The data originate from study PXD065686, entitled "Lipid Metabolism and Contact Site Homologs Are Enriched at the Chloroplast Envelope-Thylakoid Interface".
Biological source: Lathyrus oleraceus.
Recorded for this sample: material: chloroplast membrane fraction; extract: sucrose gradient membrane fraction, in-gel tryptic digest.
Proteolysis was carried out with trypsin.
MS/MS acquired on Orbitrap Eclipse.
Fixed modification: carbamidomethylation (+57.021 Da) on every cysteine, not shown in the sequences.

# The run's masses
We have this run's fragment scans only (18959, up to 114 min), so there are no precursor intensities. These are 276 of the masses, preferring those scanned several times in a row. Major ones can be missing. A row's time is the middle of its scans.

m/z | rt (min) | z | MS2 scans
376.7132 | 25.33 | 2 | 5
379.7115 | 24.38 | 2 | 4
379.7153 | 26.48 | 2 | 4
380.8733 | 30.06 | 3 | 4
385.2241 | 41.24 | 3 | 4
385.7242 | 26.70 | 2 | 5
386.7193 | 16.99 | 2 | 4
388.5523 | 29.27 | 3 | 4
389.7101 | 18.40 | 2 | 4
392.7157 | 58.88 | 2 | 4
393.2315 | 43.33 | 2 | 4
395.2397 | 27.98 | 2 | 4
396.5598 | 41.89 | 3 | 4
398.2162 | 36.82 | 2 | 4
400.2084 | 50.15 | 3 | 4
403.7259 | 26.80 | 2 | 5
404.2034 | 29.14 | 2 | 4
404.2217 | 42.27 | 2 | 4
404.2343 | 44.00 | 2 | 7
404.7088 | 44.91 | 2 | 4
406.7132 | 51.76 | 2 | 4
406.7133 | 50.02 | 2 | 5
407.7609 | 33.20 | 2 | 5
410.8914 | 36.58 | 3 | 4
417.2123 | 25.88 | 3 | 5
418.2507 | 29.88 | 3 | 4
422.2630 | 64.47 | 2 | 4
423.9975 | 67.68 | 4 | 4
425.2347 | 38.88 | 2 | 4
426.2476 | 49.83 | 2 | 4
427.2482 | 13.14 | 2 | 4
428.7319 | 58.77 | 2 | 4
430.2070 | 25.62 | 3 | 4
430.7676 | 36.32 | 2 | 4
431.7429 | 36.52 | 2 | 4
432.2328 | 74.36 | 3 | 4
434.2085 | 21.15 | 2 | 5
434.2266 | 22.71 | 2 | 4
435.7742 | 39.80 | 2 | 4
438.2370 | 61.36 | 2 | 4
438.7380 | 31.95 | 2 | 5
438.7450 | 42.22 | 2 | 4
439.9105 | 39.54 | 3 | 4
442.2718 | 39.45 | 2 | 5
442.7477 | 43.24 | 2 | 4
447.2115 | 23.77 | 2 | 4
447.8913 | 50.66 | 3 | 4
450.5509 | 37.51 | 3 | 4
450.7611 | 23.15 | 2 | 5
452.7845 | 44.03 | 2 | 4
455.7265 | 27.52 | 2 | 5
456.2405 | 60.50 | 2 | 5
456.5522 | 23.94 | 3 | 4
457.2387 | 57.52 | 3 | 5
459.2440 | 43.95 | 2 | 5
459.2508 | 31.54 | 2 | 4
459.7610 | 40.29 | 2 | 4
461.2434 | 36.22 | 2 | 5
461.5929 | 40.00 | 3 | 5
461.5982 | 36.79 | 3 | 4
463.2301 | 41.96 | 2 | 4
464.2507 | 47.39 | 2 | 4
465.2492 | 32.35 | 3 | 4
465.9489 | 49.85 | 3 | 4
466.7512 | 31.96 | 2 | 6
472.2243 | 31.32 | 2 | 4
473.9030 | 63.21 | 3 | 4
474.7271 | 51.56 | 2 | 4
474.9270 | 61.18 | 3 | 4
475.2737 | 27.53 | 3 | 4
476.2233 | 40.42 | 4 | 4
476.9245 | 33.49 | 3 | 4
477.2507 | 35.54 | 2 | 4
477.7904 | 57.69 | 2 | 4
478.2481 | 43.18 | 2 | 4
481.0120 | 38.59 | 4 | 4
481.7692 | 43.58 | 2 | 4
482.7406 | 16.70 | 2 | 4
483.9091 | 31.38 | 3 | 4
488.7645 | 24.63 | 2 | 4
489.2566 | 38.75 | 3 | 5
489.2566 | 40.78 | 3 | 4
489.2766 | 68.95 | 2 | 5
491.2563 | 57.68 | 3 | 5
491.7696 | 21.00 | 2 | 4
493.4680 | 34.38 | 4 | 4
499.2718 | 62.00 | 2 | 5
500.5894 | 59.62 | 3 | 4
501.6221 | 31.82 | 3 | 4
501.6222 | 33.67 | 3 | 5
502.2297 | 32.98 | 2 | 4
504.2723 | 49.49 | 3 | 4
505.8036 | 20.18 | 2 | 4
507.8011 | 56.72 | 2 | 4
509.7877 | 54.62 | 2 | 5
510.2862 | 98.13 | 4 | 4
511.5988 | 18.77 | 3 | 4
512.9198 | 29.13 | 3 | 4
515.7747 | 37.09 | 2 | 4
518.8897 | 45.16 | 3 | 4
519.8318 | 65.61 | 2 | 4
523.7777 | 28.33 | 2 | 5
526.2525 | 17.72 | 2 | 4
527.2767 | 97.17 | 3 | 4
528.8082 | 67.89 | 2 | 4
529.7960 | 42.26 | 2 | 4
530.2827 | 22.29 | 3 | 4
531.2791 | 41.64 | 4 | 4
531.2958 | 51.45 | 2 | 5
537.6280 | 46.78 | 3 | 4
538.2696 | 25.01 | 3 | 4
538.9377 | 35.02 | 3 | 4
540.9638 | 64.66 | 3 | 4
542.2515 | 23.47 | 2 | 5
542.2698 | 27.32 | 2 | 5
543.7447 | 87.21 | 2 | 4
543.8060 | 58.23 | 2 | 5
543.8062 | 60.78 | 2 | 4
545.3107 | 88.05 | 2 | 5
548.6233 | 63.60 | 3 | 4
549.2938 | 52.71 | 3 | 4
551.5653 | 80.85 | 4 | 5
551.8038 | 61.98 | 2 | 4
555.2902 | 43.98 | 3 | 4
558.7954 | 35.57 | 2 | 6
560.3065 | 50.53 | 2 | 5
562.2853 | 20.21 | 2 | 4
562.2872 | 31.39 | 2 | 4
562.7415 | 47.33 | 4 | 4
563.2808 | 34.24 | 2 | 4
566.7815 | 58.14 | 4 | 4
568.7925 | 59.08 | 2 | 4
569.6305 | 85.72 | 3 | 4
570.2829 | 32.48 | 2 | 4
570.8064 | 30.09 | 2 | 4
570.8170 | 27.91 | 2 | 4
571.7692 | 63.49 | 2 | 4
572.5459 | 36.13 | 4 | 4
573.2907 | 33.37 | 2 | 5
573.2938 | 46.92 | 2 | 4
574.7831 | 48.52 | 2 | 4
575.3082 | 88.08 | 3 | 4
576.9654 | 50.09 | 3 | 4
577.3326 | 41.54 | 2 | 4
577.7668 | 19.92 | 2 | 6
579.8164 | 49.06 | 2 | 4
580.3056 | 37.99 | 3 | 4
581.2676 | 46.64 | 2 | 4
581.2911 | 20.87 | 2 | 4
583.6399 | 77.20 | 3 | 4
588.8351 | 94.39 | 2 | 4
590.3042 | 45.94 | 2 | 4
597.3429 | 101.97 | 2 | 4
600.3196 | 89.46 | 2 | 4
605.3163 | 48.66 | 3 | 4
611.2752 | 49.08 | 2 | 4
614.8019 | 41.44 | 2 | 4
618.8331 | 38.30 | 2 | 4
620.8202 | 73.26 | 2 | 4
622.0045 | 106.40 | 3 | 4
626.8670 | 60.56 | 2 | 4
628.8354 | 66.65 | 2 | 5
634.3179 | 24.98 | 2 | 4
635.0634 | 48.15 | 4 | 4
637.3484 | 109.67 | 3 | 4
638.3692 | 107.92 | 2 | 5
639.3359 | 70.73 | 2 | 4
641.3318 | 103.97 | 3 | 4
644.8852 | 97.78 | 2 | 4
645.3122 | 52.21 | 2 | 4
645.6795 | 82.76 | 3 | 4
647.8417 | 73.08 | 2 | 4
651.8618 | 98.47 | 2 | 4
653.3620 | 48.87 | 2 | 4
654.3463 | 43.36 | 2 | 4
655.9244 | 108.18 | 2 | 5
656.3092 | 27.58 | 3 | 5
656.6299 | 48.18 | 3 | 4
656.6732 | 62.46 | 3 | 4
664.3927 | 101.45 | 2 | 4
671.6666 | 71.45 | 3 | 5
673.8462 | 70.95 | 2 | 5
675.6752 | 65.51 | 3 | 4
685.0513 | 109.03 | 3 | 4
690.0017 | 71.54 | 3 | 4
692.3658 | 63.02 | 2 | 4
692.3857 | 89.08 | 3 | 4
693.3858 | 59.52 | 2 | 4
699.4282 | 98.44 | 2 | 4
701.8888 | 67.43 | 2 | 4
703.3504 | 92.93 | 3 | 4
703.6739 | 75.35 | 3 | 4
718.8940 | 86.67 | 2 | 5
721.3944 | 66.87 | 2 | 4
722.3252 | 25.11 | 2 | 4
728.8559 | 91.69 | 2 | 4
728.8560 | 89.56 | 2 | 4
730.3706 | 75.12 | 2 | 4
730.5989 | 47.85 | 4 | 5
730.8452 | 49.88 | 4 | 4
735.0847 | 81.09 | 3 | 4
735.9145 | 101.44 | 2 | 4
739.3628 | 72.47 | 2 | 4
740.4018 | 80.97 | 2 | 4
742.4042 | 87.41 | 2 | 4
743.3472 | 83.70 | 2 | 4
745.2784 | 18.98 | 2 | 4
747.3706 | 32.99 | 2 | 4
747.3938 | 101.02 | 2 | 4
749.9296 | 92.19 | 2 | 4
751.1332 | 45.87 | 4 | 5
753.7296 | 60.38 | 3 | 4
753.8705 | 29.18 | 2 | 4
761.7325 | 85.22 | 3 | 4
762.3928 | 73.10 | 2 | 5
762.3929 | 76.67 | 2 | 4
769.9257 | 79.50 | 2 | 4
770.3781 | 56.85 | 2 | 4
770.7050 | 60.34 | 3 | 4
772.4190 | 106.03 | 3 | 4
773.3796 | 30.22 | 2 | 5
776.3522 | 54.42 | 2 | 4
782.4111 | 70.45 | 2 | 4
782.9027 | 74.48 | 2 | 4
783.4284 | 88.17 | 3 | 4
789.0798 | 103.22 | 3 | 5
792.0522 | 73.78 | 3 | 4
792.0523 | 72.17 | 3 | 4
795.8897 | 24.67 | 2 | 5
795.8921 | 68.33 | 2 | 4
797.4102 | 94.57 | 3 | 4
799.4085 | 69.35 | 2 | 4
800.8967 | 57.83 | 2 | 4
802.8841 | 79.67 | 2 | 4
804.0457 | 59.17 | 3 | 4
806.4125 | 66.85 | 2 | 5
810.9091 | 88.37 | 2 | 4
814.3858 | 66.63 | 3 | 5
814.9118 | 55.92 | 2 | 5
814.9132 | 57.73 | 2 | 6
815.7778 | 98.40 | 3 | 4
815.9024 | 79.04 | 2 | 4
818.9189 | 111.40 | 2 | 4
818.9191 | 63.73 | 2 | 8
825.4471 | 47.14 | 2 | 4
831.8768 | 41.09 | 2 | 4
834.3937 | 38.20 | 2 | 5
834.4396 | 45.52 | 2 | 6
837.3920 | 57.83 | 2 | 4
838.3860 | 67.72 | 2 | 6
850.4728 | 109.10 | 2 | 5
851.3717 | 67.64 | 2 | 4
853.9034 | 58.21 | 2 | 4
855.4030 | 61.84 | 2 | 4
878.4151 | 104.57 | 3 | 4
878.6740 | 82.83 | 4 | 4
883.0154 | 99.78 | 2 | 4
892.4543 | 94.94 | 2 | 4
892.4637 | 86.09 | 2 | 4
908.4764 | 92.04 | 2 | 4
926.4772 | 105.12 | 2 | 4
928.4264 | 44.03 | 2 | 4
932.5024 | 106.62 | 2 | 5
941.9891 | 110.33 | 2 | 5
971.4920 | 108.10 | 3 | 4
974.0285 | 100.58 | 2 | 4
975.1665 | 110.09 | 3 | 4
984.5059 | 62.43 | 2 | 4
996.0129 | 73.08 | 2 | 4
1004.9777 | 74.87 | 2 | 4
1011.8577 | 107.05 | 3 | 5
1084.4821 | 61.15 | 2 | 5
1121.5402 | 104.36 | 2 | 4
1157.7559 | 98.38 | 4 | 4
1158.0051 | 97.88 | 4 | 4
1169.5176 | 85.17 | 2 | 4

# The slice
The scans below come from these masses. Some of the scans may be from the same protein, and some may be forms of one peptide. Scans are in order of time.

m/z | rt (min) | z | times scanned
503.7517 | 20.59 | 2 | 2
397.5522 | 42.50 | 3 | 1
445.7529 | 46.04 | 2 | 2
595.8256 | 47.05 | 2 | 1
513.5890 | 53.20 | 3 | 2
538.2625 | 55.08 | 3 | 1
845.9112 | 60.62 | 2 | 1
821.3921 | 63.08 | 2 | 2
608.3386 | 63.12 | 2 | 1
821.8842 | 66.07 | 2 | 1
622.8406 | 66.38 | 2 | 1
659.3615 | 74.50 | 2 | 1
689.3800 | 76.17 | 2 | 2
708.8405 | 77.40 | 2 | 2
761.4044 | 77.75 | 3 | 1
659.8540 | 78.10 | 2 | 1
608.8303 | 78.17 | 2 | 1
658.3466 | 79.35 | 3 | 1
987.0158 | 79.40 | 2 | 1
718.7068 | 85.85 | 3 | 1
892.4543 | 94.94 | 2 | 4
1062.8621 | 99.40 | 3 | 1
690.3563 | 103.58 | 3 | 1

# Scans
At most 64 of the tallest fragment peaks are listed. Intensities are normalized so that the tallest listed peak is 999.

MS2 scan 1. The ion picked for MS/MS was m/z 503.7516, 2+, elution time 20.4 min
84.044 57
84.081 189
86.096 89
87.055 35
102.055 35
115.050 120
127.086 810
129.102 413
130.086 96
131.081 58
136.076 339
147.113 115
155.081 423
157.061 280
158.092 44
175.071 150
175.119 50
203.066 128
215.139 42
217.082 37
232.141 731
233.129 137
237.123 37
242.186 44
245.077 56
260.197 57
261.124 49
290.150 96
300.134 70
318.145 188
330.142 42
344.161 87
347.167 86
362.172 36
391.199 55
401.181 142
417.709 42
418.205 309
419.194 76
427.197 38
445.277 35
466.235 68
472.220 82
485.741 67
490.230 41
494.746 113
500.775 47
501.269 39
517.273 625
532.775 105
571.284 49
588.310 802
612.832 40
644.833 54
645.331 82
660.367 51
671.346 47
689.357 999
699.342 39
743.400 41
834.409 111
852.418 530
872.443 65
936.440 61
Peak annotations:
- y7, 689.357
- a2, 127.086
- y6, 588.310
- y2, 232.141
- y5, 517.273
- y8, 852.418
- b2, 155.081
- Imm-Y, 136.076
- y4, 418.205
- b3, 318.145
- b4-H2O, 401.181
- int(PY-CO), 233.129
- parent-H2O++, 494.746
- y8-H2O, 834.409
- a3, 290.150
- int(PYT-H2O), 344.161
- y3, 347.167
- b5-H2O, 472.220
- b4, 419.194
- b3-H2O, 300.134
- y9-H2O++, 466.235
- a4, 391.199
- y1, 175.119
- int(PY), 261.124
- b6-H2O, 571.284
- y7-H2O, 671.346
- y1-NH3, 158.092
- y3-NH3, 330.142
- y8-H2O++, 417.709
- b5, 490.230
- int(PYT), 362.172
Proposed peptides:
#1 GPYTAVADGR (confidence 0.99)
Source protein: Cohesin loading factor Ssl3 (KIW84_075504, A0A9D4VWW2)

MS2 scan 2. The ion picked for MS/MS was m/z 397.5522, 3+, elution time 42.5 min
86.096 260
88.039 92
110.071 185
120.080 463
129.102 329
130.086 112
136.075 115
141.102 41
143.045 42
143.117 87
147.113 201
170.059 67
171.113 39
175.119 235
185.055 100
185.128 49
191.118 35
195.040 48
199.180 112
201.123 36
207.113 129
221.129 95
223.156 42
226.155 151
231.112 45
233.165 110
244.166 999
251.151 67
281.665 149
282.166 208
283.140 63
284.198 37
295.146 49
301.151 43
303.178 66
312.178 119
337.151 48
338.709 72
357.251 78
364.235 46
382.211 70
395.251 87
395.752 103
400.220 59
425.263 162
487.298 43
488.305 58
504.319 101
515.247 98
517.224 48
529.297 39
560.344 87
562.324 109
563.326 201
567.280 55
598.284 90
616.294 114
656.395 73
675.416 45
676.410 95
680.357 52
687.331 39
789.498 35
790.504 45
Peak annotations:
- y2, 244.166
- Imm-F, 120.080
- y1-H2O, 129.102
- Imm-L/I, 86.096
- y1, 147.113
- y2-H2O, 226.155
- b6, 616.294
- y1-NH3, 130.086
- y4, 504.319
- b5, 515.247
- y6, 676.410
- a1, 88.039
- b6-H2O, 598.284
- y3, 357.251
- y6++, 338.709
- b4-H2O, 382.211
- b3-H2O, 283.140
- b4, 400.220
- y4-NH3, 487.298
- b3, 301.151
- b7, 687.331
Proposed peptides:
#1 N[+0.9840]GKVDTAFIPK (confidence 0.98)
Source protein: Biotin carboxylase (KIW84_070615, A0A9D4VGS8)

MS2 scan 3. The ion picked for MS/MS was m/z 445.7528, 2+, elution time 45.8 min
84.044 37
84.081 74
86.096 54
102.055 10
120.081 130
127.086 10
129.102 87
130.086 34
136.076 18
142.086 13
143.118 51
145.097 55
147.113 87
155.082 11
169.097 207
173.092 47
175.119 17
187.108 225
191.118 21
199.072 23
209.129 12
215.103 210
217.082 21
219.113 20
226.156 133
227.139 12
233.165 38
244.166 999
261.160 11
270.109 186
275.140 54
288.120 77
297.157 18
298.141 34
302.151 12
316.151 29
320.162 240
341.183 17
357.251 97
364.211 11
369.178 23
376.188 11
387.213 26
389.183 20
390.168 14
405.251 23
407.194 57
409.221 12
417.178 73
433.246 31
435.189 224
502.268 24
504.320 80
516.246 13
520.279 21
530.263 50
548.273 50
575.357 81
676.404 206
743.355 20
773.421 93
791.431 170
Against scan 2, this peptide measures about 300.14 Da lighter. The peaks in common include scan 2's y1, y2, y3, y4 and y6. Moved by the same mass: scan 2's b5 to 215.103 (b2 here), b6 to 316.151 (b3 here).
Peak annotations:
- y2, 244.166
- int(TAF), 320.162
- a2, 187.108
- int(DTAF), 435.189
- b2, 215.103
- y6, 676.404
- int(DTA-H2O), 270.109
- y7, 791.431
- y2-H2O, 226.156
- Imm-F, 120.081
- y3, 357.251
- y7-H2O, 773.421
- y1, 147.113
- y1-H2O, 129.102
- y5, 575.357
- y4, 504.320
- int(DTA), 288.120
- Imm-K-NH3, 84.081
- int(TA-CO), 145.097
- Imm-L/I, 86.096
- int(TA), 173.092
- int(FI-CO), 233.165
- b3-H2O, 298.141
- y1-NH3, 130.086
- int(TAFI), 433.246
- b3, 316.151
- y7-H2O++, 387.213
- b4-H2O, 369.178
- int(DT-H2O), 199.072
- int(AF-CO), 191.118
- int(DT), 217.082
- int(AF), 219.113
- b5-H2O, 516.246
- int(TAF-H2O), 302.151
- y2-NH3, 227.139
- int(TA-H2O), 155.082
- int(FI), 261.160
Proposed peptides:
#1 VDTAFIPK (confidence 0.99)
Source protein: Biotin carboxylase (KIW84_070615, A0A9D4VGS8)

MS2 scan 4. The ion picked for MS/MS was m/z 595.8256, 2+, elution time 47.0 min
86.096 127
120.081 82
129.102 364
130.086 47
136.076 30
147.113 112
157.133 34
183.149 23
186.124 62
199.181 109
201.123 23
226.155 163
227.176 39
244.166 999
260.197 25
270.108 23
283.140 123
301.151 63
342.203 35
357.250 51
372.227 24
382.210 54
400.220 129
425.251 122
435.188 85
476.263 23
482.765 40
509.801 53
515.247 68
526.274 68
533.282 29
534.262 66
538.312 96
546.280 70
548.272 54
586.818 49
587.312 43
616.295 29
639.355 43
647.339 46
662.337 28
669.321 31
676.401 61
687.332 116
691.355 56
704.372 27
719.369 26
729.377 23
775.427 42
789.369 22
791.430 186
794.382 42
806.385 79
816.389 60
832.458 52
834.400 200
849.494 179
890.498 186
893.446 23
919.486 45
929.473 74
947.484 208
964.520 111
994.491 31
Same neutral mass as scan 2, in a different charge state, but 5 min later. The peaks in common include scan 2's b4, b5, b6, b7, y1, y2, y3 and y6.
Peak annotations:
- y2, 244.166
- y1-H2O, 129.102
- b9, 947.484
- b8, 834.400
- y7, 791.430
- y8, 890.498
- y2-H2O, 226.155
- b4, 400.220
- Imm-L/I, 86.096
- b3-H2O, 283.140
- b7, 687.332
- y1, 147.113
- y10++, 538.312
- int(DTAF), 435.188
- Imm-F, 120.081
- b9-H2O, 929.473
- b5, 515.247
- b3, 301.151
- int(GK), 186.124
- y6, 676.401
- b8-H2O, 816.389
- b4-H2O, 382.210
- y9++, 509.801
- y3, 357.250
- parent-H2O++, 586.818
- y1-NH3, 130.086
- a9, 919.486
- parent-NH3++, 587.312
- b7-H2O, 669.321
- b6, 616.295
- a4, 372.227
Proposed peptides:
#1 N[+0.9840]GKVDTAFIPK (confidence 0.99)
Source protein: Biotin carboxylase (KIW84_070615, A0A9D4VGS8)

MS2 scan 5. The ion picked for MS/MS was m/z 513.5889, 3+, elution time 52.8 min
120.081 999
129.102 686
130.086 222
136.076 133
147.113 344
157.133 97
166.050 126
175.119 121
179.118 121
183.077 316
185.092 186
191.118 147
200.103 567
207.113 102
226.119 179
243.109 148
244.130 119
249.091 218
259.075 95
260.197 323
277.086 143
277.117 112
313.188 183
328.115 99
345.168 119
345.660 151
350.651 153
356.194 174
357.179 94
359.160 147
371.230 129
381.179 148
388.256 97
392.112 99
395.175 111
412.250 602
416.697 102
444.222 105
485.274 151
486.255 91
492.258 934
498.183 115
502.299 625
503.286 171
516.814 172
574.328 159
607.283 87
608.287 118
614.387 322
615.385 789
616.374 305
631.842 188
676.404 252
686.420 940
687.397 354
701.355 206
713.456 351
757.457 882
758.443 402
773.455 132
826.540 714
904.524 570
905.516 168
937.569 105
Peak annotations: no ion series assigned
Proposed peptides: no confident match

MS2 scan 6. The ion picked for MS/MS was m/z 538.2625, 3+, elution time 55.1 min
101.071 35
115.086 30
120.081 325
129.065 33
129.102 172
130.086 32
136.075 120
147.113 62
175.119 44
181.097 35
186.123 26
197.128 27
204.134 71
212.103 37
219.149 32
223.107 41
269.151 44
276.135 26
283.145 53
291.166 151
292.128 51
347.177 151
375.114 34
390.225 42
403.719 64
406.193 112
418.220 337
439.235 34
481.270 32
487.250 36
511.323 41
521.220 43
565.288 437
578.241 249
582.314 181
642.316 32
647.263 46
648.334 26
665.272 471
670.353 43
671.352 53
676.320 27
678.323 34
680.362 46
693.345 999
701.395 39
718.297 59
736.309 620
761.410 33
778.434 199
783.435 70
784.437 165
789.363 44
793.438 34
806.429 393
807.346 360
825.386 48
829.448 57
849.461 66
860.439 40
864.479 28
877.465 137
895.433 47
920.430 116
Peak annotations:
- b5, 693.345
- y8, 736.309
- y7, 665.272
- b4, 565.288
- b6, 806.429
- y9, 807.346
- b3, 418.220
- Imm-F, 120.081
- y6, 578.241
- a6, 778.434
- y1-H2O, 129.102
- b5++, 347.177
- y3, 291.166
- b7, 877.465
- y10, 920.430
- y4, 406.193
- y2, 204.134
- b6++, 403.719
- y1, 147.113
- y8-H2O, 718.297
- b4++, 283.145
- y7-H2O, 647.263
- y5, 521.220
- a3, 390.225
- b7-NH3, 860.439
- Imm-Q, 101.071
- b7++, 439.235
- int(SGDD), 375.114
- y1-NH3, 130.086
- b5-NH3, 676.320
- y2-H2O, 186.123
- int(FQ), 276.135
Proposed peptides:
#1 RNFFQLAASGDDSGK (confidence 0.99)
Source protein: Cohesin loading factor Ssl3 (KIW84_075504, A0A9D4VWW2)

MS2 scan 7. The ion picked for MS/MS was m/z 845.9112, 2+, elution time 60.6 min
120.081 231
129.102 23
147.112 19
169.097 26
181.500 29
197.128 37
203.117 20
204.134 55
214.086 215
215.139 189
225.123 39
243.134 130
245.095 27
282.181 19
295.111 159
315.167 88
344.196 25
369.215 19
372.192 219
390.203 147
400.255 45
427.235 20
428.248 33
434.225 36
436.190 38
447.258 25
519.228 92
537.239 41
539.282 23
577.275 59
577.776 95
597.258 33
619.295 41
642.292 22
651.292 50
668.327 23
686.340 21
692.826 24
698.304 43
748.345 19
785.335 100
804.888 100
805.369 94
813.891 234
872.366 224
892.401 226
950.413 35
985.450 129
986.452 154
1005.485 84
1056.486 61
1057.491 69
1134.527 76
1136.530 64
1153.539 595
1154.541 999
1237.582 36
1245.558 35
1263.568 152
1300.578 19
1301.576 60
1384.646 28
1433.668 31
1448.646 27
Peak annotations:
- y9, 892.401
- y12, 1263.568
- y8, 805.369
- b4, 315.167
- y10, 1005.485
- y11, 1134.527
- a5, 400.255
- y12-H2O, 1245.558
- b5, 428.248
- y14, 1433.668
- y4, 447.258
- b6-H2O, 539.282
- y1-H2O, 129.102
- b7-H2O, 668.327
- b7, 686.340
- y7, 748.345
- y1, 147.112
Proposed peptides:
#1 SGLGIEEISGGEDNSVK (confidence 0.99)
Source protein: Uncharacterized protein (KIW84_074231, A0A9D4VT82)

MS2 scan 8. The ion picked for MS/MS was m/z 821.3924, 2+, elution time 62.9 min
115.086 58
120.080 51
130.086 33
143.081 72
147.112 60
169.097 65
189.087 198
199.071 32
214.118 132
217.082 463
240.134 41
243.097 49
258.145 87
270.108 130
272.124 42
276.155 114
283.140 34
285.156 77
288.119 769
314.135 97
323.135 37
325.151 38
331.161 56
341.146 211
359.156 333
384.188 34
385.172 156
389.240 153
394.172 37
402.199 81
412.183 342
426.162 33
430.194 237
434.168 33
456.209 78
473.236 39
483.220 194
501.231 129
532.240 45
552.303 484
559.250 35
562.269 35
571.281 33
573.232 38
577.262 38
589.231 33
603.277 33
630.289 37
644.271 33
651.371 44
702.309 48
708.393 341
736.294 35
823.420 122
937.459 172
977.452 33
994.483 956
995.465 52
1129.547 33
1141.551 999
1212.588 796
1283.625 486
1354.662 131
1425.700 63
Peak annotations:
- y10, 1141.551
- y9, 994.483
- y11, 1212.588
- b3, 288.119
- y12, 1283.625
- y4, 552.303
- b2, 217.082
- b5-H2O, 412.183
- y6, 708.393
- b4, 359.156
- b5, 430.194
- b4-H2O, 341.146
- a2, 189.087
- b6-H2O, 483.220
- y8, 937.459
- y3, 389.240
- int(AAA), 214.118
- y13, 1354.662
- b3-H2O, 270.108
- b6, 501.231
- y7, 823.420
- y2, 276.155
- y2-H2O, 258.145
- a5, 402.199
- int(AAAA), 285.156
- int(AA), 143.081
- y14, 1425.700
- y1, 147.112
- int(AA-CO), 115.086
- a4, 331.161
- Imm-F, 120.080
- y5, 651.371
- int(EAA), 272.124
- a6, 473.236
- b7-H2O, 630.289
- y10-H2O++, 562.269
- y9-NH3, 977.452
- y1-NH3, 130.086
- int(FGND), 434.168
- y10++, 571.281
- b2-H2O, 199.071
Proposed peptides:
#1 SEAAAAFGNDGVYLEK (confidence 0.99)
Source protein: Biotin carboxylase (KIW84_070615, A0A9D4VGS8)

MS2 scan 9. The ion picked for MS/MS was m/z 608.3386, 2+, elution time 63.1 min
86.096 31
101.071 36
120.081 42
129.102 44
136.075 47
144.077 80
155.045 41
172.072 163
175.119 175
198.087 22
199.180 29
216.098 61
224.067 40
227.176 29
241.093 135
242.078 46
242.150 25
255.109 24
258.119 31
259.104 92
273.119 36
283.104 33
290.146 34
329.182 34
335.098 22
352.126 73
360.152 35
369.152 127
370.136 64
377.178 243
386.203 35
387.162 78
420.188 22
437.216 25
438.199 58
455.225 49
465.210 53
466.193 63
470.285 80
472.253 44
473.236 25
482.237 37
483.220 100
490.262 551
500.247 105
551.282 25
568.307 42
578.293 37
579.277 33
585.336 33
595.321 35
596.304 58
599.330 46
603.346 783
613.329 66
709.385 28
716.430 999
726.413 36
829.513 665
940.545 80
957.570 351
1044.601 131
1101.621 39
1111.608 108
Peak annotations:
- y6, 716.430
- y5, 603.346
- y7, 829.513
- y4, 490.262
- y8, 957.570
- y3, 377.178
- y1, 175.119
- b2, 172.072
- b3-H2O, 241.093
- y9, 1044.601
- b4-H2O, 369.152
- b5, 500.247
- b5-NH3, 483.220
- b3, 259.104
- y8-NH3, 940.545
- y8-H2O++, 470.285
- a2, 144.077
- b4, 387.162
- b6, 613.329
- b4-NH3, 370.136
- int(SQ), 216.098
- b6-NH3, 596.304
- parent-H2O++, 599.330
- b3-NH3, 242.078
- y4-H2O, 472.253
- b2-NH3, 155.045
- y10, 1101.621
- b5-H2O, 482.237
- b7, 726.413
- y2-NH3, 273.119
- Imm-Q, 101.071
- b6-H2O, 595.321
- int(GSQL), 386.203
- y3-NH3, 360.152
- y2, 290.146
- int(SQL), 329.182
- y5-H2O, 585.336
- Imm-L/I, 86.096
- int(LL-CO), 199.180
- int(LL), 227.176
- b7-NH3, 709.385
- y4-NH3, 473.236
- int(QL), 242.150
- int(SQ-H2O), 198.087
Proposed peptides:
#1 NGSQLLILSDR (confidence 0.99)
Source protein: glutamate synthase (ferredoxin) (KIW84_032656, A0A9D4XTP6)

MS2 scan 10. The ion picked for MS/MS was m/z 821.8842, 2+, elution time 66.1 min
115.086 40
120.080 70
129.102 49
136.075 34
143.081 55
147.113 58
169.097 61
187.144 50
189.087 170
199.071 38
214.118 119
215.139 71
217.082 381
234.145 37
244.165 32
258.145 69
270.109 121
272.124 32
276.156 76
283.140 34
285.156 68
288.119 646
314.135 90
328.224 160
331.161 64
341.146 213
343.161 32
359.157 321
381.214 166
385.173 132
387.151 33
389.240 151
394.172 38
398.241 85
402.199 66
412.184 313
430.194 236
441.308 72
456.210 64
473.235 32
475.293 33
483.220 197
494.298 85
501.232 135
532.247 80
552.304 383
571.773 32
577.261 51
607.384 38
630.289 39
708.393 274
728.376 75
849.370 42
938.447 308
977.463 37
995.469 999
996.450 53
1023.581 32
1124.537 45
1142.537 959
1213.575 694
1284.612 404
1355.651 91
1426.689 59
Against scan 8, this peptide measures about 0.98 Da heavier. Recurring here: scan 8's b4, b5, b6, y1, y2, y3, y4 and y6. Moved by the same mass, divided by the ion's charge: scan 8's y8 to 938.447, y9 to 995.469, y10 to 1142.537, y10++ to 571.773, y11 to 1213.575.
Peak annotations:
- y9, 995.469
- y10, 1142.537
- y11, 1213.575
- b3, 288.119
- y12, 1284.612
- y4, 552.304
- b2, 217.082
- b4, 359.157
- b5-H2O, 412.184
- y8, 938.447
- y6, 708.393
- b5, 430.194
- b4-H2O, 341.146
- b6-H2O, 483.220
- a2, 189.087
- y3, 389.240
- b6, 501.232
- b3-H2O, 270.109
- int(AAA), 214.118
- y13, 1355.651
- y2, 276.156
- Imm-F, 120.080
- y2-H2O, 258.145
- int(AAAA), 285.156
- a5, 402.199
- a4, 331.161
- y14, 1426.689
- y1, 147.113
- int(AA), 143.081
- y1-H2O, 129.102
- y10-H2O, 1124.537
- int(AA-CO), 115.086
- b7-H2O, 630.289
- b2-H2O, 199.071
- y9-H2O, 977.463
- Imm-Y, 136.075
- int(N[+0.9840]DGV), 387.151
- a6, 473.235
- y10++, 571.773
- int(EAA), 272.124
- int(EAAA), 343.161
Proposed peptides:
#1 SEAAAAFGN[+0.9840]DGVYLEK (confidence 0.98)
Source protein: Biotin carboxylase (KIW84_070615, A0A9D4VGS8)

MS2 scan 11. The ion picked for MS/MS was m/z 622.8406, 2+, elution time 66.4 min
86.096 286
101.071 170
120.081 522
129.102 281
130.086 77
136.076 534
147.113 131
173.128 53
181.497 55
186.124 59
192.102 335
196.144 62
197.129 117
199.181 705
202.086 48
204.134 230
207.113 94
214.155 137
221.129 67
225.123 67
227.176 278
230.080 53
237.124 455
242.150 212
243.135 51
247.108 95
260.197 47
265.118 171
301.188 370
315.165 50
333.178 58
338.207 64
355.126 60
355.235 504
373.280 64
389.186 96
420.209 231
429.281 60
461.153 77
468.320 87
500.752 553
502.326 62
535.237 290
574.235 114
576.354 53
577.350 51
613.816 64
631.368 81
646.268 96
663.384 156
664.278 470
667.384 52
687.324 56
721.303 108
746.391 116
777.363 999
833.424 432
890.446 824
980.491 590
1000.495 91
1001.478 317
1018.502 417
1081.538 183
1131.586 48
Peak annotations:
- y7, 777.363
- y8, 890.446
- a2, 199.181
- y9-H2O++, 500.752
- b3, 355.235
- y6, 664.278
- y9, 1018.502
- y9-NH3, 1001.478
- y5, 535.237
- Imm-L/I, 86.096
- y1-H2O, 129.102
- b2, 227.176
- y4, 420.209
- y2, 204.134
- int(LQ), 242.150
- b10-NH3, 1081.538
- Imm-Q, 101.071
- int(LQ-CO), 214.155
- y1, 147.113
- y6-H2O, 646.268
- y7++, 389.186
- y9-H2O, 1000.495
- b4, 468.320
- int(EDSE), 461.153
- y1-NH3, 130.086
- int(LE-H2O), 225.123
- b3-NH3, 338.207
- y2-H2O, 186.124
- y3, 333.178
- int(LE), 243.135
- y3-H2O, 315.165
- y10, 1131.586
Proposed peptides:
#1 LLQILEDSEGK (confidence 0.99)
Source protein: a variant or close relative of Cohesin loading factor Ssl3 (KIW84_075504, A0A9D4VWW2)

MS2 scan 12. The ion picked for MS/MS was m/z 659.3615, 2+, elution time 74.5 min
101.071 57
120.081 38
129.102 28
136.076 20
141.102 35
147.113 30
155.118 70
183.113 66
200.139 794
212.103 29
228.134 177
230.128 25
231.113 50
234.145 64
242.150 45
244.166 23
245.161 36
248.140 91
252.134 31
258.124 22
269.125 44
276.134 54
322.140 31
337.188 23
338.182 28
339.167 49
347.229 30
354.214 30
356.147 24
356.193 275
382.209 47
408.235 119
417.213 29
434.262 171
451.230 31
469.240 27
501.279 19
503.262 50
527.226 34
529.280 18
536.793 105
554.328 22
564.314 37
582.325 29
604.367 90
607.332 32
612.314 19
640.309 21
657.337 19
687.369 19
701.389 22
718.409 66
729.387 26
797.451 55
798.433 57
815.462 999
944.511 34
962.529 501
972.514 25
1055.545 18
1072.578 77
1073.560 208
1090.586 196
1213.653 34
Peak annotations:
- y8, 815.462
- a2, 200.139
- y9, 962.529
- b3, 356.193
- y10-NH3, 1073.560
- y10, 1090.586
- b2, 228.134
- y4, 434.262
- y8++, 408.235
- y10-H2O++, 536.793
- int(QF-CO), 248.140
- y6, 604.367
- y10-H2O, 1072.578
- y7, 718.409
- y2, 234.145
- Imm-Q, 101.071
- y8-NH3, 798.433
- y8-H2O, 797.451
- int(QF), 276.134
- b4, 503.262
- b3-NH3, 339.167
- int(PNGI), 382.209
- int(IQ), 242.150
- int(PNG), 269.125
- Imm-F, 120.081
- y9-H2O, 944.511
- y1, 147.113
- y3, 347.229
- int(PNGISL), 582.325
- int(PN), 212.103
- y1-H2O, 129.102
- b3-H2O, 338.182
- int(PNGIS), 469.240
- y7-NH3, 701.389
Proposed peptides:
#1 NIQFPNGISLSK (confidence 0.99)
Source protein: Cohesin loading factor Ssl3 (KIW84_075504, A0A9D4VWW2)

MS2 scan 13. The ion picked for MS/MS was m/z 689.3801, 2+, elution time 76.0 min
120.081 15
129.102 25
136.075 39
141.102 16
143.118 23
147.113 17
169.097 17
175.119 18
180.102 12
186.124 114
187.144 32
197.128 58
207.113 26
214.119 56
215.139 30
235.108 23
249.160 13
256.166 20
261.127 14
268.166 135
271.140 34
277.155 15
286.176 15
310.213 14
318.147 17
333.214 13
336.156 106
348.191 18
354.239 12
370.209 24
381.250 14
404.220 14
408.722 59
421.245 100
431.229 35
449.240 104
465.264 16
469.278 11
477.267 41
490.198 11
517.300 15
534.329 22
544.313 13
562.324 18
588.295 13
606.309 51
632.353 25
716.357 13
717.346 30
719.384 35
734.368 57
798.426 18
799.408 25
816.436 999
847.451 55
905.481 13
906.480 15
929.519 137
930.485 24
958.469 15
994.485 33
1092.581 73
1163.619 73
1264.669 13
Peak annotations:
- y8, 816.436
- y9, 929.519
- b3-H2O, 268.166
- int(TAY), 336.156
- b4, 449.240
- a4, 421.245
- y10, 1092.581
- y11, 1163.619
- y8++, 408.722
- b2-H2O, 197.128
- Imm-Y, 136.075
- b4-H2O, 431.229
- y7, 719.384
- a2, 187.144
- b2, 215.139
- int(AY-CO), 207.113
- y8-NH3, 799.408
- y6, 632.353
- int(AY), 235.108
- a5, 534.329
- int(AYL), 348.191
- y1, 175.119
- y8-H2O, 798.426
- b5, 562.324
- int(TAY-H2O), 318.147
- y9++, 465.264
- Imm-F, 120.081
- b3, 286.176
- int(YL), 277.155
- int(YL-CO), 249.160
- b5-H2O, 544.313
- y12, 1264.669
Proposed peptides:
#1 ITAYLPSGGPFVR (confidence 0.99)
Source protein: Biotin carboxylase (KIW84_070615, A0A9D4VGS8)
Further peaks fit a co-eluting peptide: NVGVVLM[+15.9949]GDGLM[+15.9949]IQEGSSVK, charge 3, m/z 689.02; its peaks: y1 147.113, b2 214.119, b3 271.140, y3 333.214, b4 370.209, b5 469.278, y5 477.267, y6 606.309, y7 734.368, y8 847.451, b10 958.469, y9 994.485

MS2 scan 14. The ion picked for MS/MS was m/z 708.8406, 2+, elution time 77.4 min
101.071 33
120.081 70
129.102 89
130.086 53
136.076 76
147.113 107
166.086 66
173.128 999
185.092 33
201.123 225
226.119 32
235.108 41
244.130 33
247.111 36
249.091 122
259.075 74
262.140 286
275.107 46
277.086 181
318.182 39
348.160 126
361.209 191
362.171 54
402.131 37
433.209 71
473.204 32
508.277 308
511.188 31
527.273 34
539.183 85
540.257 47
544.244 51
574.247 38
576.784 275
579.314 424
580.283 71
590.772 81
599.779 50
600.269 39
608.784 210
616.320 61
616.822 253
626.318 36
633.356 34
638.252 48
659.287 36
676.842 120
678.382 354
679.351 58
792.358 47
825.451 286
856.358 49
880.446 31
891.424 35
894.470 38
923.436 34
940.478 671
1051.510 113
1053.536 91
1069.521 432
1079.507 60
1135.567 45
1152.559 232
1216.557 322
Peak annotations:
- a2, 173.128
- y8, 940.478
- y9, 1069.521
- y5, 579.314
- y6, 678.382
- y10, 1216.557
- y4, 508.277
- y7, 825.451
- y2, 262.140
- y10-CH4SO++, 576.784
- y10-CH4SO, 1152.559
- b2, 201.123
- y10++, 608.784
- y3, 361.209
- int(M[+15.9949]E), 277.086
- b3, 348.160
- int(M[+15.9949]E-CO), 249.091
- parent-CH4SO++, 676.842
- y9-H2O, 1051.510
- y1, 147.113
- y1-H2O, 129.102
- int(M[+15.9949]EN[+0.9840]F), 539.183
- int(M[+15.9949]E-H2O), 259.075
- int(N[+0.9840]FVA), 433.209
- Imm-F, 120.081
- int(N[+0.9840]FV), 362.171
- y1-NH3, 130.086
- y10-H2O++, 599.779
- y10-NH3++, 600.269
- int(FVA), 318.182
- int(VM[+15.9949]), 247.111
- y2-H2O, 244.130
Proposed peptides:
#1 TVM[+15.9949]EN[+0.9840]FVAFVDK (confidence 0.99)
Source protein: Albumin (ALB, P02769, Bos taurus), a common contaminant

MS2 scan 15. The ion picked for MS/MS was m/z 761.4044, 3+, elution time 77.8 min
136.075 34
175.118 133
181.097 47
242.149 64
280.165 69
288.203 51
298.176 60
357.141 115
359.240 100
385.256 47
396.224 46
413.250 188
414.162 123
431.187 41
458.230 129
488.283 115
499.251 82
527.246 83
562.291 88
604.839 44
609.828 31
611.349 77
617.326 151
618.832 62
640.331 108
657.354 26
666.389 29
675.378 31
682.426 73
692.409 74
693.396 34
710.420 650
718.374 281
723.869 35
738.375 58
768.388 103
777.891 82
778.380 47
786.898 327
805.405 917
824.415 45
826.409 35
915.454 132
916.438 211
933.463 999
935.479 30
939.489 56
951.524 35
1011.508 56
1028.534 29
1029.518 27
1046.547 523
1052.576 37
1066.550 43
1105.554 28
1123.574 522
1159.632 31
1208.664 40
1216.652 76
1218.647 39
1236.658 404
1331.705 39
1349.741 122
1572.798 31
Peak annotations:
- y8, 933.463
- y7, 805.405
- b7, 710.420
- y9, 1046.547
- b12, 1123.574
- b13, 1236.658
- y15++, 786.898
- y6, 718.374
- y8-NH3, 916.438
- b4, 413.250
- y5, 617.326
- y1, 175.118
- y8-H2O, 915.454
- y8-H2O++, 458.230
- int(PGSDG), 414.162
- b14, 1349.741
- y4, 488.283
- int(PGSD), 357.141
- y3, 359.240
- b12++, 562.291
- int(PGSDGL), 527.246
- y15-H2O++, 777.891
- b6, 611.349
- y11, 1216.652
- b7-H2O, 692.409
- a7, 682.426
- int(VPT-H2O), 280.165
- int(LQ), 242.149
- b13++, 618.832
- int(VPT), 298.176
- y14++, 738.375
- y2, 288.203
- y15-NH3++, 778.380
- a4, 385.256
- b4-NH3, 396.224
- b11, 1066.550
- a13, 1208.664
- b13-H2O, 1218.647
- b10, 951.524
- b7-NH3, 693.396
- y15, 1572.798
- b13-H2O++, 609.828
- y10, 1159.632
- b14++, 675.378
- y18++, 935.479
- y9-H2O, 1028.534
- b12-H2O, 1105.554
- y9-NH3, 1029.518
Proposed peptides:
#1 KANVPTVPGSDGLLQSTEEAIR (confidence 0.99)
Source protein: Biotin carboxylase (KIW84_070615, A0A9D4VGS8)

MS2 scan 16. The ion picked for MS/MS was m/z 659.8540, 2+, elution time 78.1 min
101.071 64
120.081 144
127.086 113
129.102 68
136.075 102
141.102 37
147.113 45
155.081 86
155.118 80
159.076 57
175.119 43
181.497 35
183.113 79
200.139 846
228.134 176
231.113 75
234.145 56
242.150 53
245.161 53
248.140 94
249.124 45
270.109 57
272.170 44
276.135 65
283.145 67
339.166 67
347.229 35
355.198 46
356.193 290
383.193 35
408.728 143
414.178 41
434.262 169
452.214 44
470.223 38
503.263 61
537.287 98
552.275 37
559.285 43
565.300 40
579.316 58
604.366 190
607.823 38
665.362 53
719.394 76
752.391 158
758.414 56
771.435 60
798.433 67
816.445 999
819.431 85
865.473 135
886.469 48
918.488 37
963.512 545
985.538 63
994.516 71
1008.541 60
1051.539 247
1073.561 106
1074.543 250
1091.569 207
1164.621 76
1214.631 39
Compared with scan 12, the neutral mass is about 0.99 Da heavier. Recurring here: scan 12's b2, b3, b4, y1, y2, y3, y4 and y6. Moved by the same mass, divided by the ion's charge: that scan's y7 to 719.394, y8 to 816.445, y8++ to 408.728, y9 to 963.512, y10 to 1091.569.
Peak annotations:
- y8, 816.445
- a2, 200.139
- y9, 963.512
- b3, 356.193
- y10-NH3, 1074.543
- y10, 1091.569
- y6, 604.366
- b2, 228.134
- y4, 434.262
- Imm-F, 120.081
- y8++, 408.728
- y10-H2O, 1073.561
- y10-H2O++, 537.287
- int(QF-CO), 248.140
- y7, 719.394
- y1-H2O, 129.102
- b3-NH3, 339.166
- y8-H2O, 798.433
- int(QF), 276.135
- Imm-Q, 101.071
- b4, 503.263
- int(PN[+0.9840]G), 270.109
- y2, 234.145
- int(IQ), 242.150
- y1, 147.113
- int(PN[+0.9840]GIS), 470.223
- y3, 347.229
- int(PN[+0.9840]GI), 383.193
Proposed peptides:
#1 NIQFPN[+0.9840]GISLSK (confidence 0.99)
Source protein: Cohesin loading factor Ssl3 (KIW84_075504, A0A9D4VWW2)

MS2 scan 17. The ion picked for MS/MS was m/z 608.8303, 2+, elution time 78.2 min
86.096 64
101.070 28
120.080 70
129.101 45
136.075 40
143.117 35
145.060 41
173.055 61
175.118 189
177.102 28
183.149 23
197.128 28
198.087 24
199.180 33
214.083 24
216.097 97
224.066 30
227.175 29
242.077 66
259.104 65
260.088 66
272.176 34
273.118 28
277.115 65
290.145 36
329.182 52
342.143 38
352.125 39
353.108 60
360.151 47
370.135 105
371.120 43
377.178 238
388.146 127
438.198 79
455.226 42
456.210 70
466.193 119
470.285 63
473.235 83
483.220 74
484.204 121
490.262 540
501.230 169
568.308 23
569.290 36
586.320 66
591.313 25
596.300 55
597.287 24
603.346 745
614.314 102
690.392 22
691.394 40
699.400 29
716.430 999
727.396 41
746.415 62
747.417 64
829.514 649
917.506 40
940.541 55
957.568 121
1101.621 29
Compared with scan 9, the neutral mass is about 0.98 Da heavier. Shared peaks include that scan's y2, y3, y4, y5, y6, y7, y8 and y10. Shifted by that mass: that scan's b2 to 173.055, b3 to 260.088, b4 to 388.146, b5 to 501.230, b6 to 614.314.
Peak annotations:
- y6, 716.430
- y5, 603.346
- y7, 829.514
- y4, 490.262
- y3, 377.178
- y1, 175.118
- b5, 501.230
- b4, 388.146
- b5-NH3, 484.204
- y8, 957.568
- b4-H2O, 370.135
- b6, 614.314
- int(SQ), 216.097
- y4-NH3, 473.235
- b5-H2O, 483.220
- b3-H2O, 242.077
- y5-NH3, 586.320
- b3, 260.088
- Imm-L/I, 86.096
- y8-H2O++, 470.285
- b2, 173.055
- b6-H2O, 596.300
- y8-NH3, 940.541
- int(SQL), 329.182
- y3-NH3, 360.151
- b4-NH3, 371.120
- a2, 145.060
- b7, 727.396
- y2, 290.145
- int(LL-CO), 199.180
- y10, 1101.621
- y6-NH3, 699.400
- int(LL), 227.175
- Imm-Q, 101.070
- y2-NH3, 273.118
- int(SQ-H2O), 198.087
- b6-NH3, 597.287
Proposed peptides:
#1 N[+0.9840]GSQLLILSDR (confidence 0.99)
Source protein: glutamate synthase (ferredoxin) (KIW84_032656, A0A9D4XTP6)

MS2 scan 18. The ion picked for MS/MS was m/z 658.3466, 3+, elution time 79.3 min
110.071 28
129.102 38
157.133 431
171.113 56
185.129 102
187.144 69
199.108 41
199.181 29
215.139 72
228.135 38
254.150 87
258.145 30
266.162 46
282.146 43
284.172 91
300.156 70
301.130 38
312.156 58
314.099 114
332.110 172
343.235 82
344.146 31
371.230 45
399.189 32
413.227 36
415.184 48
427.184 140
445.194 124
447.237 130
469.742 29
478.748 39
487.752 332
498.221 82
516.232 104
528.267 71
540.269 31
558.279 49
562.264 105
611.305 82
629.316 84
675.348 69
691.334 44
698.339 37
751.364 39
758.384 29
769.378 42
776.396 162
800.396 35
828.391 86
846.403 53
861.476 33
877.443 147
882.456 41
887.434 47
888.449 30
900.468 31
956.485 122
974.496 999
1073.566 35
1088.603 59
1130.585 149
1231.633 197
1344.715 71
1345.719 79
Peak annotations:
- y8, 974.496
- a2, 157.133
- y8++, 487.752
- y11, 1231.633
- int(DDT), 332.110
- y6, 776.396
- y10, 1130.585
- y7, 877.443
- y3, 447.237
- int(LDDT), 445.194
- y8-H2O, 956.485
- int(DDT-H2O), 314.099
- y4, 562.264
- b5, 516.232
- b2, 185.129
- y2, 284.172
- int(GVP), 254.150
- b6, 629.316
- b5-H2O, 498.221
- b6-H2O, 611.305
- y12 13C, 1345.719
- int(TI), 215.139
- int(PTTID), 528.267
- y12, 1344.715
- b3, 300.156
- y5, 675.348
- int(TI-CO), 187.144
- int(PT-CO), 171.113
- b4, 415.184
- y2-H2O, 266.162
- int(ITGV), 371.230
- int(PTTIDY), 691.334
- b3-H2O, 282.146
- int(PT), 199.108
- b9-H2O, 882.456
- y8-H2O++, 478.748
- int(YH), 301.130
- y1-H2O, 129.102
- y9, 1073.566
- int(LDD), 344.146
- b9, 900.468
- int(TGV), 258.145
- y6-H2O, 758.384
- Imm-H, 110.071
Proposed peptides:
#1 ALDDTIITGVPTTIDYHK (confidence 0.99)
Source protein: Biotin carboxylase (KIW84_070615, A0A9D4VGS8)

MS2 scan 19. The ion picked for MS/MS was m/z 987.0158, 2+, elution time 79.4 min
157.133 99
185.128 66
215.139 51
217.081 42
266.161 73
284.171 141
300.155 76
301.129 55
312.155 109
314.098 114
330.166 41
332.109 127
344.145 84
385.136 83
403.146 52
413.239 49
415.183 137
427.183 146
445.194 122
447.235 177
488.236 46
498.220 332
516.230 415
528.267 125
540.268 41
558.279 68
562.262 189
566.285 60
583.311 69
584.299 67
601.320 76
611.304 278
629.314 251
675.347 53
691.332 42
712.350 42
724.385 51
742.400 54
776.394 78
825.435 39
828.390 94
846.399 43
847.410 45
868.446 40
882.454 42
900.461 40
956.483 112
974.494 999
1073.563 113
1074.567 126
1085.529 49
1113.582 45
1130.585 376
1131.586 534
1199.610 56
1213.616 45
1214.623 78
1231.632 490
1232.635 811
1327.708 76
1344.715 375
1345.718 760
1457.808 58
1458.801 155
Same neutral mass as scan 18, at another charge and at about the same time. Shared peaks include scan 18's y4, y5, y6, y8, y9, y10, y11 and y12.
Peak annotations:
- y8, 974.494
- y11, 1231.632
- b5, 516.230
- y10, 1130.585
- y12, 1344.715
- b5-H2O, 498.220
- b6-H2O, 611.304
- b6, 629.314
- y4, 562.262
- y3, 447.235
- y2, 284.171
- b4, 415.183
- int(DDT), 332.109
- y9 13C, 1074.567
- int(PTTID), 528.267
- int(LDDT), 445.194
- int(DDT-H2O), 314.098
- y9, 1073.563
- y8-H2O, 956.483
- int(DTI-H2O), 312.155
- a2, 157.133
- int(LDD), 344.145
- y6, 776.394
- a6, 601.320
- b3, 300.155
- y2-H2O, 266.161
- b2, 185.128
- y13, 1457.808
- int(YH), 301.129
- b7, 742.400
- y5, 675.347
- int(TI), 215.139
- b7-H2O, 724.385
- int(PTTI), 413.239
- a5, 488.236
- y11-H2O, 1213.616
- int(PTTIDY), 691.332
- b9-H2O, 882.454
- int(DT), 217.081
- int(DTI), 330.166
- b9, 900.461
- b8-H2O, 825.435
Proposed peptides:
#1 ALDDTIITGVPTTIDYHK (confidence 0.99)
Source protein: Biotin carboxylase (KIW84_070615, A0A9D4VGS8)

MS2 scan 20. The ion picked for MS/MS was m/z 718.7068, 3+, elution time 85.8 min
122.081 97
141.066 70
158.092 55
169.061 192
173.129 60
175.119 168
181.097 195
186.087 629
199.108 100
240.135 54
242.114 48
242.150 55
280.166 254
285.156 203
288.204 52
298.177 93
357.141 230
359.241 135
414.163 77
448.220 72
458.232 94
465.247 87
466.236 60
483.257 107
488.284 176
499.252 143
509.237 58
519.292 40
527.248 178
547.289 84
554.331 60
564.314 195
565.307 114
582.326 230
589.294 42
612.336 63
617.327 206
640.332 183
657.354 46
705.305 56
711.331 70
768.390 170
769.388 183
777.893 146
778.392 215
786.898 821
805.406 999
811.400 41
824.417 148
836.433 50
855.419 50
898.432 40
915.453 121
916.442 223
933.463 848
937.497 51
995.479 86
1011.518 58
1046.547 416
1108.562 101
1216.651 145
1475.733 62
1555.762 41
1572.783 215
Relative to scan 15, this peptide measures about 128.09 Da lighter. The peaks in common include that scan's y4, y5, y7, y8, y9, y11, y15 and y15++. Shifted by that mass: that scan's b4 to 285.156 (b3 here), b6 to 483.257 (b5 here), b7 to 582.326 (b6 here), b12 to 995.479 (b11 here), b13 to 1108.562 (b12 here).
Peak annotations:
- y7, 805.406
- y8, 933.463
- y15++, 786.898
- b2, 186.087
- y9, 1046.547
- int(VPT-H2O), 280.166
- b6, 582.326
- int(PGSD), 357.141
- y8-NH3, 916.442
- y15, 1572.783
- y15-NH3++, 778.392
- y5, 617.327
- b3, 285.156
- int(PT-H2O), 181.097
- b6-H2O, 564.314
- b2-NH3, 169.061
- int(PGSDGL), 527.248
- y4, 488.284
- y1, 175.119
- y15-H2O++, 777.893
- y11, 1216.651
- y3, 359.241
- y8-H2O, 915.453
- b5, 483.257
- b12, 1108.562
- int(PT), 199.108
- y8-H2O++, 458.232
- int(VPT), 298.177
- b5-H2O, 465.247
- b11, 995.479
- int(PGSDG), 414.163
- y14, 1475.733
- a6, 554.331
- int(LQ), 242.150
- a2, 158.092
- y2, 288.204
- y16++, 836.433
- int(PGS), 242.114
- y15-NH3, 1555.762
Proposed peptides:
#1 ANVPTVPGSDGLLQSTEEAIR (confidence 0.99)
Source protein: Biotin carboxylase (KIW84_070615, A0A9D4VGS8)

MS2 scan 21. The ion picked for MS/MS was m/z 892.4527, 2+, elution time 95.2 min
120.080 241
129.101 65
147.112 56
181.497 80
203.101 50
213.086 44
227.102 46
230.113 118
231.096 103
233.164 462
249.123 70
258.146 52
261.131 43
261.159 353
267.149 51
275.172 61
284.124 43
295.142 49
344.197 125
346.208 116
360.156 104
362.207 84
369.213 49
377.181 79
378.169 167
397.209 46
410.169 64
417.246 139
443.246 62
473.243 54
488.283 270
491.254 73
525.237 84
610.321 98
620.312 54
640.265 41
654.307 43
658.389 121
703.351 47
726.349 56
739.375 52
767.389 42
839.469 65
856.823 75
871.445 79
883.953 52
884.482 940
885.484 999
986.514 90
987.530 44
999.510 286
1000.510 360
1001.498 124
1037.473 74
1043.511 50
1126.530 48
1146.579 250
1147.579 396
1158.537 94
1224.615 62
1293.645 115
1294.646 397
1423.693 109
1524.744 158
Peak annotations: no ion series assigned
Proposed peptides: no peptide assigned
Part of the spectrum fits: IFTQFFDPEGIAAAQK, charge 2, m/z 891.96; its peaks: y1 147.112, b2 261.159, y2 275.172, y3 346.208, b3 362.207, y4 417.246, y5 488.283, y7 658.389, y9 884.482, y10 999.510, y11 1146.579, y12 1293.645

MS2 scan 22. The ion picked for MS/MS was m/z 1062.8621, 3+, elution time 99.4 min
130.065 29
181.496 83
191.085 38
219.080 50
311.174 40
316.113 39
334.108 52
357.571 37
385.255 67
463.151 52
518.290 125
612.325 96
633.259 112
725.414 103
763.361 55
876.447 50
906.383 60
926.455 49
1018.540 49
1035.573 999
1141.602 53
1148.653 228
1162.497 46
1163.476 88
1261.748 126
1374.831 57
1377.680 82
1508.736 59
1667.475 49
Peak annotations:
- y10, 1035.573
- y11, 1148.653
- y12, 1261.748
- y10++, 518.290
- b6, 633.259
- y7, 725.414
- y6, 612.325
- b11, 1163.476
- b8, 906.383
- y13, 1374.831
- b4, 463.151
- b3, 334.108
- b2, 219.080
- y10-NH3, 1018.540
- int(PNV), 311.174
- int(ADE), 316.113
- a2, 191.085
Proposed peptides:
#1 M[+15.9949]ADEAVCIGEAPSSQSYLLIPNVLAAAHSR (confidence 0.90)
Source protein: Biotin carboxylase (KIW84_070615, A0A9D4VGS8)

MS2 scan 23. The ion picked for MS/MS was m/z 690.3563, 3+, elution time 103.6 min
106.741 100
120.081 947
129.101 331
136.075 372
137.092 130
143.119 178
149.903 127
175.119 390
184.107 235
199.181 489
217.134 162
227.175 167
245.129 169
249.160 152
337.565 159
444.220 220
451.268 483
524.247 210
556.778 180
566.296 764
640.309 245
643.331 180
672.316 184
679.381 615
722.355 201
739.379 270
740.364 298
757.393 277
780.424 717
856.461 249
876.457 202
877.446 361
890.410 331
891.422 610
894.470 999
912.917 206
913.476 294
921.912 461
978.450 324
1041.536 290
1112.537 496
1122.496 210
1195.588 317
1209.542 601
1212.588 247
Peak annotations: no ion series assigned
Proposed peptides: unknown
Part of the spectrum fits: NPPFTTVVGNFNTLDYLR, charge 3, m/z 690.02; its peaks: y1 175.119, y3 451.268, y4 566.296, y5 679.381, b7 757.393, y6 780.424, b8 856.461, y7 894.470, b9 913.476, y8 1041.536

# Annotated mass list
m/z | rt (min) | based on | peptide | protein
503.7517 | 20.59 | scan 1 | GPYTAVADGR | Cohesin loading factor Ssl3 (A0A9D4VWW2)
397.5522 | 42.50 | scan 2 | N[+0.9840]GKVDTAFIPK | Biotin carboxylase (A0A9D4VGS8)
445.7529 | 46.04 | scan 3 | VDTAFIPK | Biotin carboxylase (A0A9D4VGS8)
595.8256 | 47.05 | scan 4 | N[+0.9840]GKVDTAFIPK | Biotin carboxylase (A0A9D4VGS8)
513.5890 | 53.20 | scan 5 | unlabelled | -
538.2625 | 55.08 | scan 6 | RNFFQLAASGDDSGK | Cohesin loading factor Ssl3 (A0A9D4VWW2)
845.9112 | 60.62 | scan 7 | SGLGIEEISGGEDNSVK | Uncharacterized protein (A0A9D4VT82)
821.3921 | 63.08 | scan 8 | SEAAAAFGNDGVYLEK | Biotin carboxylase (A0A9D4VGS8)
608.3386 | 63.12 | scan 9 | NGSQLLILSDR | glutamate synthase (ferredoxin) (A0A9D4XTP6)
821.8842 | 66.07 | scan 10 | SEAAAAFGN[+0.9840]DGVYLEK | Biotin carboxylase (A0A9D4VGS8)
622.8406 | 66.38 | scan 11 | LLQILEDSEGK | a variant or close relative of Cohesin loading factor Ssl3 (A0A9D4VWW2)
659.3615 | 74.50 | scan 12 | NIQFPNGISLSK | Cohesin loading factor Ssl3 (A0A9D4VWW2)
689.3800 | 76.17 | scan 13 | ITAYLPSGGPFVR | Biotin carboxylase (A0A9D4VGS8)
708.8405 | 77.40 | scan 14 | TVM[+15.9949]EN[+0.9840]FVAFVDK | ALB of Bos taurus, a contaminant
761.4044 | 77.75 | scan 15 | KANVPTVPGSDGLLQSTEEAIR | Biotin carboxylase (A0A9D4VGS8)
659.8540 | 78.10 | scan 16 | NIQFPN[+0.9840]GISLSK | Cohesin loading factor Ssl3 (A0A9D4VWW2)
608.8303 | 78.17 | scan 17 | N[+0.9840]GSQLLILSDR | glutamate synthase (ferredoxin) (A0A9D4XTP6)
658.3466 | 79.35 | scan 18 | ALDDTIITGVPTTIDYHK | Biotin carboxylase (A0A9D4VGS8)
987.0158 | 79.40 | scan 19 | ALDDTIITGVPTTIDYHK | Biotin carboxylase (A0A9D4VGS8)
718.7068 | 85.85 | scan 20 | ANVPTVPGSDGLLQSTEEAIR | Biotin carboxylase (A0A9D4VGS8)
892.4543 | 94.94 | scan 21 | unlabelled | -
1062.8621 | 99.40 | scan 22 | M[+15.9949]ADEAVCIGEAPSSQSYLLIPNVLAAAHSR | Biotin carboxylase (A0A9D4VGS8)
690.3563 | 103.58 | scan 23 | unlabelled | -

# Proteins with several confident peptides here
- Scans 1, 6, 11, 12 and 16: 4 peptides of Cohesin loading factor Ssl3 (KIW84_075504, A0A9D4VWW2) or of its close relatives.
- Scans 2, 3, 4, 8, 10, 13, 15, 18, 19, 20 and 22: 8 peptides of Biotin carboxylase (KIW84_070615, A0A9D4VGS8). These scans cover residues 116-145, 197-218, 258-273, 427-439, 478-495 and 505-515 of its 554 residues.